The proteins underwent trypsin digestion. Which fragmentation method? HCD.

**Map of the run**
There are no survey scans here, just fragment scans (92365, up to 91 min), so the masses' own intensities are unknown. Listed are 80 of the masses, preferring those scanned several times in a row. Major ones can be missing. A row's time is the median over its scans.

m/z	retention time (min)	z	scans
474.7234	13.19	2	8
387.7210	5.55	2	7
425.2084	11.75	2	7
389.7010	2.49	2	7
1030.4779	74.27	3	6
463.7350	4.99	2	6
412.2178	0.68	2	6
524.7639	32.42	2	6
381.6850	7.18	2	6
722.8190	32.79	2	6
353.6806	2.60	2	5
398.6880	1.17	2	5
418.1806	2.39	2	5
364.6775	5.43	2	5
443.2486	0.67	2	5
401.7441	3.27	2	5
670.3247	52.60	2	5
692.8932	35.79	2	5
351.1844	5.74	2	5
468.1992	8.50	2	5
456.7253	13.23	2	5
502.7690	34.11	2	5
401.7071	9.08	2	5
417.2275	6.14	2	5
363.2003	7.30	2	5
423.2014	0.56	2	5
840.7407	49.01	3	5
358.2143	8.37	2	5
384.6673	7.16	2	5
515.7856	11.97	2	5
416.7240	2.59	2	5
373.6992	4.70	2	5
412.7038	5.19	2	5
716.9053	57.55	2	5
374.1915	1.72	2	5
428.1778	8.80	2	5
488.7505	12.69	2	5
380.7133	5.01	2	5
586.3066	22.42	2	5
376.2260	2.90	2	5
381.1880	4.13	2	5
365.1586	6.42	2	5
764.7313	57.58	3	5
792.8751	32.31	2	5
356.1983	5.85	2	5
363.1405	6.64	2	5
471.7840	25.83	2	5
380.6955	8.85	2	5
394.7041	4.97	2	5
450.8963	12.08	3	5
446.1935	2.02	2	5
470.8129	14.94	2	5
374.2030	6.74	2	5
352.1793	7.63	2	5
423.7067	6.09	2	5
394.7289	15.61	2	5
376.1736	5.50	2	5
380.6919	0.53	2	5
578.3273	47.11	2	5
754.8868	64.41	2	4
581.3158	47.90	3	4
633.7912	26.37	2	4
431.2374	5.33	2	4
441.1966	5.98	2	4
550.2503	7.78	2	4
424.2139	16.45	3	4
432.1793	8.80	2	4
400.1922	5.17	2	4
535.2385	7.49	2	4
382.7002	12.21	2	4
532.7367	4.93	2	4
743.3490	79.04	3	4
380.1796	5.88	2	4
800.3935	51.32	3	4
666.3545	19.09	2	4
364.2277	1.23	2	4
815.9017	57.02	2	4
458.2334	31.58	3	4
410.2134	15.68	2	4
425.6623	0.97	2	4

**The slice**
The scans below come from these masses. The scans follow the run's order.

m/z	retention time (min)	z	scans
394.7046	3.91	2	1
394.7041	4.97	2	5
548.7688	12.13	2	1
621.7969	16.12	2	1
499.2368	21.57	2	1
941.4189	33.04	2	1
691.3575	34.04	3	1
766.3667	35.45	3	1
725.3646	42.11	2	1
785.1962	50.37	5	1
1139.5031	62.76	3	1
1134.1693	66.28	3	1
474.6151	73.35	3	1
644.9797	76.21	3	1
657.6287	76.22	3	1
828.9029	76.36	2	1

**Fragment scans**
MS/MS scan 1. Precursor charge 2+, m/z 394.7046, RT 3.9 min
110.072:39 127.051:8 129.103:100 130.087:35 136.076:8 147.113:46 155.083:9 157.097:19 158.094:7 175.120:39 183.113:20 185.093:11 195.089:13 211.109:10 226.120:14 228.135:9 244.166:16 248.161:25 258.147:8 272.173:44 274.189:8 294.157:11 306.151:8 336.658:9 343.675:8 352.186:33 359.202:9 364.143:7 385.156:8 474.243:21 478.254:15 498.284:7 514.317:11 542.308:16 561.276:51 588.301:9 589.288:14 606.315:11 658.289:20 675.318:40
Candidates: {"LNSGNQR": "98%"}
What each peak is:
561.276	y5
675.318	y6
175.120	y1
474.243	y4
658.289	y6-NH3
211.109	b2-NH3
228.135	b2
158.094	y1-NH3

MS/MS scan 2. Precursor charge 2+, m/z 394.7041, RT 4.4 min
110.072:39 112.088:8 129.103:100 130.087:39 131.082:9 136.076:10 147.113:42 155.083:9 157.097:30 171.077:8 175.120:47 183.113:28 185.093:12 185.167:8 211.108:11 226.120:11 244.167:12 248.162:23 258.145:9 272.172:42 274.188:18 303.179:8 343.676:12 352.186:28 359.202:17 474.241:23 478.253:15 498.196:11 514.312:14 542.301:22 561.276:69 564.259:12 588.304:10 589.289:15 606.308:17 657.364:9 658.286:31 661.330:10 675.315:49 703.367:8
The same precursor as scan 1. Shared peaks include scan 1's y1, y4, y5 and y6.
Candidates: {"LNSGNQR": "98%"}
What each peak is:
561.276	y5
675.315	y6
175.120	y1
658.286	y6-NH3
474.241	y4
211.108	b2-NH3
112.088	Imm-R-NH3
303.179	y2

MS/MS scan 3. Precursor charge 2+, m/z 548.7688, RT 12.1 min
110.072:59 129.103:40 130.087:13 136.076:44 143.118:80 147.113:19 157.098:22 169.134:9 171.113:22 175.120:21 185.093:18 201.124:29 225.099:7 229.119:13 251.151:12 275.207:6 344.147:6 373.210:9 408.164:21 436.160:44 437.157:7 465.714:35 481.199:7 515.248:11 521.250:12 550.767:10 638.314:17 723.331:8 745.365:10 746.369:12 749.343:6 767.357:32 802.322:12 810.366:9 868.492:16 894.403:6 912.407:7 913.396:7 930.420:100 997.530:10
Candidates: {"LSEANQYNR picked at isotope +2": "25%"}
What each peak is:
136.076	Imm-Y
201.124	b2
175.120	y1
515.248	b5
894.403	y7

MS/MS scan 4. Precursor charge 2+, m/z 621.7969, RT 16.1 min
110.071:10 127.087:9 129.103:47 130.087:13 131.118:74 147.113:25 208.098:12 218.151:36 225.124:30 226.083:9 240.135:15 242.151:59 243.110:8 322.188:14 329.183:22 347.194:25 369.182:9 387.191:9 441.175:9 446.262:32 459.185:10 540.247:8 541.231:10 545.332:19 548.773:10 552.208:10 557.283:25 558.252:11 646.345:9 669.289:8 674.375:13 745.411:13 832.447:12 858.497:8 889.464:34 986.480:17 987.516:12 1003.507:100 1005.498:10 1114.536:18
Candidates: {"GPSGEQIHDFR": "40%", "GPSGEQLHDFR": "15%"}
The sequence fits with Ile and with Leu.
What each peak is (first sequence):
322.188	y2
110.071	Imm-H
127.087	a2

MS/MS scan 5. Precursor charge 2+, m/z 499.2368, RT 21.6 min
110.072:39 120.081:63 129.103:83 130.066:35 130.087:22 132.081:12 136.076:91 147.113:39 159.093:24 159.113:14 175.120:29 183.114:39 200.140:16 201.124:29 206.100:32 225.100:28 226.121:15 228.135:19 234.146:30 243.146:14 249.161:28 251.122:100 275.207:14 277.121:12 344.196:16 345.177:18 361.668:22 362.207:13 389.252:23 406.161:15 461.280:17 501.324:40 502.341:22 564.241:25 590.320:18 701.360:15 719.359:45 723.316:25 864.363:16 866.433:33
Candidates: {"MFEEVQSK": "99%"}
What each peak is:
251.122	a2
129.103	y1-H2O
120.081	Imm-F
719.359	y6
147.113	y1
866.433	y7
234.146	y2
130.087	y1-NH3
590.320	y5
345.177	y3-NH3
461.280	y4
344.196	y3-H2O
701.360	y6-H2O
362.207	y3

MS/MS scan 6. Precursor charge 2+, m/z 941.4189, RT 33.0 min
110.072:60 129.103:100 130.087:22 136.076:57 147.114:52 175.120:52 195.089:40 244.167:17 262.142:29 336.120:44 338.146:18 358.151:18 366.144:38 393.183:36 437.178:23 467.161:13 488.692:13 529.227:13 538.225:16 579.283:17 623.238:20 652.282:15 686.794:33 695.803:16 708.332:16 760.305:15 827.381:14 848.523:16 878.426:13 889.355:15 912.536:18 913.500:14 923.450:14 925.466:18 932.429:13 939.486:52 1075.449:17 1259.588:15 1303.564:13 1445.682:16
Candidates: {"[Acetyl]-ADHAGEHESVVESVMDK": "99%"}
What each peak is:
129.103	y1-H2O
110.072	Imm-H
147.114	y1
366.144	b3
393.183	y3
686.794	b13-H2O 2+
262.142	y2
437.178	b4
130.087	y1-NH3
623.238	b6
338.146	a3
579.283	y5
1075.449	b10
708.332	y6
538.225	b10 2+
1445.682	y13
695.803	b13 2+
652.282	b12 2+
760.305	b7
889.355	b8
1259.588	y11
827.381	y15 2+
932.429	parent-H2O 2+
1303.564	b12
529.227	b10-H2O 2+
488.692	b9 2+

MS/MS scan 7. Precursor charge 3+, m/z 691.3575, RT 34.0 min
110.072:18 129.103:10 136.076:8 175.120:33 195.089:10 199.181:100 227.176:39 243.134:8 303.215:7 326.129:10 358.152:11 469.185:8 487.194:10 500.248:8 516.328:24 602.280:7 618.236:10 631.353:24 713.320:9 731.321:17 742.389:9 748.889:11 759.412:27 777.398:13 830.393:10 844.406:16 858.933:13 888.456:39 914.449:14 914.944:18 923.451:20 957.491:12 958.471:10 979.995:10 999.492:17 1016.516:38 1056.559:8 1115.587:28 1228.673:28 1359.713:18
Candidates: {"LLEYGHMLVQEQDNVKR": "99%"}
What each peak is:
199.181	a2
227.176	b2
888.456	y7
1016.516	y8
175.120	y1
1115.587	y9
1228.673	y10
759.412	y6
631.353	y5
516.328	y4
923.451	y15 2+
110.072	Imm-H
1359.713	y11
914.944	y15-NH3 2+
999.492	y8-NH3
844.406	b7
914.449	y15-H2O 2+
858.933	y14 2+
777.398	y13 2+
957.491	b8
748.889	y12 2+
358.152	internal-YGH
195.089	internal-GH
487.194	internal-EYGH
326.129	internal-GHM
979.995	y16 2+
742.389	y6-NH3
136.076	Imm-Y
243.134	internal-LE
1056.559	b9
500.248	y8-NH3 2+
303.215	y2

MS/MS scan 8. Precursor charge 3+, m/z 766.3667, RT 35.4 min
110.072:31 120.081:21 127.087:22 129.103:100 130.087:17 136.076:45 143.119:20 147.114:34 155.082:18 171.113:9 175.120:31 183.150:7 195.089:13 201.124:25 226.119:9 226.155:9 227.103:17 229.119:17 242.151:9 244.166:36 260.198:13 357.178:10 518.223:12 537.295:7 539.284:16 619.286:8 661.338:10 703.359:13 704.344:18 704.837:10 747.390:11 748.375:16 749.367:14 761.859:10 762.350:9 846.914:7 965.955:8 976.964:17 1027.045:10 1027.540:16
Candidates: {"TDKPYGIN[Deamidated]GSMSLRDGVDASGR": "80%"}
What each peak is:
136.076	Imm-Y
175.120	y1
704.344	y14 2+
976.964	y19 2+
1027.540	y10-H2O
761.859	y15 2+
661.338	y7
846.914	y17 2+

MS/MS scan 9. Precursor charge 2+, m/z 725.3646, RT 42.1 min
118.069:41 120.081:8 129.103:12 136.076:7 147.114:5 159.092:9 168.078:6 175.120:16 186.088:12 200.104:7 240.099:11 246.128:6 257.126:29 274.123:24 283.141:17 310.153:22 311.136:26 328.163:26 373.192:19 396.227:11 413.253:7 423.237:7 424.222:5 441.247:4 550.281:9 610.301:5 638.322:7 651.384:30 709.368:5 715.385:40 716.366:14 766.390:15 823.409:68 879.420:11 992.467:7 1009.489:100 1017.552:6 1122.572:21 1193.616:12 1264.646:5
Candidates: {"QGAAIWGGATTFNR": "99%"}
What each peak is:
1009.489	y9
823.409	y8
257.126	b3
328.163	b4
311.136	b4-NH3
310.153	b4-H2O
1122.572	y10
175.120	y1
766.390	y7
716.366	parent-H2O 2+
186.088	b2
1193.616	y11
240.099	b3-NH3
159.092	Imm-W
120.081	Imm-F
638.322	y5
992.467	y9-NH3
413.253	a5
423.237	b5-H2O
200.104	internal-GAA
168.078	b2-H2O
424.222	b5-NH3
610.301	b6-NH3
709.368	y6
1264.646	y12
441.247	b5

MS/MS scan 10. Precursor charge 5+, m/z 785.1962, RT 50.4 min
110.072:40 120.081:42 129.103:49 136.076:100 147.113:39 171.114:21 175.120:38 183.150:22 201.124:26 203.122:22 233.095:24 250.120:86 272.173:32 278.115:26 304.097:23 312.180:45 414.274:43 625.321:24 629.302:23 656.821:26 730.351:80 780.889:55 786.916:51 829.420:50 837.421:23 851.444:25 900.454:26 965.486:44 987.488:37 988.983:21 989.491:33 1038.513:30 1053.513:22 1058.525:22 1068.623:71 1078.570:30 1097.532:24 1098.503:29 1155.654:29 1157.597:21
Candidates: {"NYTTERPVNAVTMSPLLNHVVLGGGQDASAVTTTDHR": "90%"}
What each peak is:
136.076	Imm-Y
250.120	a2
730.351	y6
829.420	y7
312.180	y2
110.072	Imm-H
175.120	y1
987.488	y9
900.454	y8
278.115	b2
629.302	y5
1058.525	y10

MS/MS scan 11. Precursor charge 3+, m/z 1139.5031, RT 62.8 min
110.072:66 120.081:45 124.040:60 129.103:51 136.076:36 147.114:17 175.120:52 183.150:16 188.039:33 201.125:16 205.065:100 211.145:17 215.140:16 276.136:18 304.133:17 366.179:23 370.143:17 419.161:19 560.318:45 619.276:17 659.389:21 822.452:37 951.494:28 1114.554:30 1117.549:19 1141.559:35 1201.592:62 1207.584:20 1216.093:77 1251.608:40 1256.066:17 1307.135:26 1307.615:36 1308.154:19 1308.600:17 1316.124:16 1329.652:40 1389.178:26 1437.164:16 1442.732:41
Candidates: {"IDHNAEYFTFEGWYDDRPSSFM[Oxidation]VYAPSR": "60%"}
What each peak is:
110.072	Imm-H
175.120	y1
120.081	Imm-F
136.076	Imm-Y
366.179	b3
276.136	b5 2+
201.125	a2

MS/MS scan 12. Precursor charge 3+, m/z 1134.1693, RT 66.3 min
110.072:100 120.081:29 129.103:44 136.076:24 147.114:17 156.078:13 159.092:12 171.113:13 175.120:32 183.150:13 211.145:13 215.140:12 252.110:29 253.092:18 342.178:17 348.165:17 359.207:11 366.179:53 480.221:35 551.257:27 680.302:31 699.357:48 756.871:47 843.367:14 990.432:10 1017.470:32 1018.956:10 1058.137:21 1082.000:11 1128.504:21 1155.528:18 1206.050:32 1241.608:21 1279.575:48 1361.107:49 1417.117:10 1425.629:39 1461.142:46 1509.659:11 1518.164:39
Candidates: {"IDHNAEYFTFEGWYDDRPSSFMVYAPSR": "99%"}
What each peak is:
110.072	Imm-H
366.179	b3
1361.107	y22 2+
699.357	y12 2+
1279.575	y21 2+
756.871	y13 2+
1461.142	y24 2+
1518.164	y25 2+
1425.629	y23 2+
480.221	b4
1017.470	y17 2+
1206.050	y20 2+
175.120	y1
680.302	b6
120.081	Imm-F
252.110	internal-HN
551.257	b5
136.076	Imm-Y
1128.504	parent-NH3 3+
1241.608	y11
1058.137	y26 3+
253.092	internal-DH
1155.528	y19 2+
348.165	b3-H2O
342.178	y3-NH3
843.367	b7
159.092	Imm-W
1509.659	y25-NH3 2+
359.207	y3
1082.000	y18 2+
1417.117	y23-NH3 2+
990.432	b8

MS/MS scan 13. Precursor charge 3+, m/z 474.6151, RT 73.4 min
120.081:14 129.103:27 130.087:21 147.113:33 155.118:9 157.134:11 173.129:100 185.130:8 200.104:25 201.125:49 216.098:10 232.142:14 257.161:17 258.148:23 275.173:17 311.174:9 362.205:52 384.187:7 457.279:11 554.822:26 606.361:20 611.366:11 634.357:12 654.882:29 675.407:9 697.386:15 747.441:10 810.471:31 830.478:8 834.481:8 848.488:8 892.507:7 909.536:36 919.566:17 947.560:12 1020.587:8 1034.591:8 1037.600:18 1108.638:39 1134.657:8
Candidates: unknown

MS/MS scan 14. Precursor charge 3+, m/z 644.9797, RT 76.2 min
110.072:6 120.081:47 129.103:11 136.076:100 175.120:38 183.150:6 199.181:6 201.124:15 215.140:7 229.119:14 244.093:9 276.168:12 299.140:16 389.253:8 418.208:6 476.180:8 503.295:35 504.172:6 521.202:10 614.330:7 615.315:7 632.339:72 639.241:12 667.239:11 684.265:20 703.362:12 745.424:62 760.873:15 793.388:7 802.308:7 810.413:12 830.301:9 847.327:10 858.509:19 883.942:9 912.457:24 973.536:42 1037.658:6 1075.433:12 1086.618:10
Candidates: {"YYGGNEYIDIIENLTR": "99%"}
What each peak is:
136.076	Imm-Y
632.339	y5
745.424	y6
973.536	y8
175.120	y1
503.295	y4
684.265	b6
858.509	y7
299.140	a2
201.124	internal-ID-CO
229.119	internal-ID
1075.433	b9
276.168	y2
667.239	b6-NH3
1086.618	y9
847.327	b7
244.093	internal-NE
830.301	b7-NH3
389.253	y3
614.330	y5-H2O
215.140	internal-LT
615.315	y5-NH3

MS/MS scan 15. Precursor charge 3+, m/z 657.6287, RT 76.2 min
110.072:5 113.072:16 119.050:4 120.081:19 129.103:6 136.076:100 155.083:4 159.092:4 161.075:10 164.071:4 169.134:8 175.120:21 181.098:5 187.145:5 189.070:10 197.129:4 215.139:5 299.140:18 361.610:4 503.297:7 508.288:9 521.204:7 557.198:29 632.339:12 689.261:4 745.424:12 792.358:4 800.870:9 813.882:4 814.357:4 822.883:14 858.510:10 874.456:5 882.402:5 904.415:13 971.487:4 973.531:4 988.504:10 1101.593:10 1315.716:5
Against scan 14, the neutral mass is about 37.95 Da heavier. Shared peaks include scan 14's y1, y4, y5, y6, y7 and y8.
Candidates: {"YYGGNEYIDIIENLTR, carrying a calcium ion in place of two protons (+37.947 Da) at an undetermined site": "90%"}
What each peak is:
136.076	Imm-Y
175.120	y1
299.140	a2
822.883	y14 2+
904.415	y15 2+
745.424	y6
632.339	y5
858.510	y7
503.297	y4
187.145	internal-LT-CO
215.139	internal-LT
973.531	y8
197.129	internal-LT-H2O
813.882	y14-H2O 2+

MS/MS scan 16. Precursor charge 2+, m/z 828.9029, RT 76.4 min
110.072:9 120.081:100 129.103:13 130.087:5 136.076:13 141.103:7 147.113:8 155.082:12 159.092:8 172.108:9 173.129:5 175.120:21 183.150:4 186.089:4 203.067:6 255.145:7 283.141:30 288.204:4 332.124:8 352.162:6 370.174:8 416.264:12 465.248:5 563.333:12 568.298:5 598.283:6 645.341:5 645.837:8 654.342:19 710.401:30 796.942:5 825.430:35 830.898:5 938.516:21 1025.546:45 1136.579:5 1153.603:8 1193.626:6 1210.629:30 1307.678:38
Candidates: {"DSFPGQSIDFFGALR": "99%"}
What each peak is:
120.081	Imm-F
1025.546	y9
1307.678	y12
825.430	y7
1210.629	y11
283.141	internal-PGQ
710.401	y6
175.120	y1
938.516	y8
654.342	y12 2+
416.264	y4
155.082	internal-PG
563.333	y5
370.174	internal-PGQS
332.124	b3-H2O
645.837	y12-NH3 2+
1153.603	y10
203.067	b2
598.283	internal-PGQSID
645.341	y12-H2O 2+
1136.579	y10-NH3
568.298	y10-H2O 2+
186.089	internal-GQ
288.204	y2

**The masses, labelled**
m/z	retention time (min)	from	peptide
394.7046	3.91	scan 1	LNSGNQR
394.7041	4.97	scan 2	LNSGNQR
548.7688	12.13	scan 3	LSEANQYNR picked at isotope +2 (only a guess)
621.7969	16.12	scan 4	GPSGEQIHDFR (only a guess)
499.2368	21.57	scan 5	MFEEVQSK
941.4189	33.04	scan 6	[Acetyl]-ADHAGEHESVVESVMDK
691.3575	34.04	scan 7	LLEYGHMLVQEQDNVKR
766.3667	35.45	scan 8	TDKPYGIN[Deamidated]GSMSLRDGVDASGR (uncertain)
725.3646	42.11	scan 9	QGAAIWGGATTFNR
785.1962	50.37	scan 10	NYTTERPVNAVTMSPLLNHVVLGGGQDASAVTTTDHR
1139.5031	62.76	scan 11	IDHNAEYFTFEGWYDDRPSSFM[Oxidation]VYAPSR (uncertain)
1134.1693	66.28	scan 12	IDHNAEYFTFEGWYDDRPSSFMVYAPSR
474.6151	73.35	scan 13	not assigned
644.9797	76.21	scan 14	YYGGNEYIDIIENLTR
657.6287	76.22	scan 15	YYGGNEYIDIIENLTR with a calcium ion in place of two protons (+37.947 Da) (unlocalised)
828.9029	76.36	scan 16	DSFPGQSIDFFGALR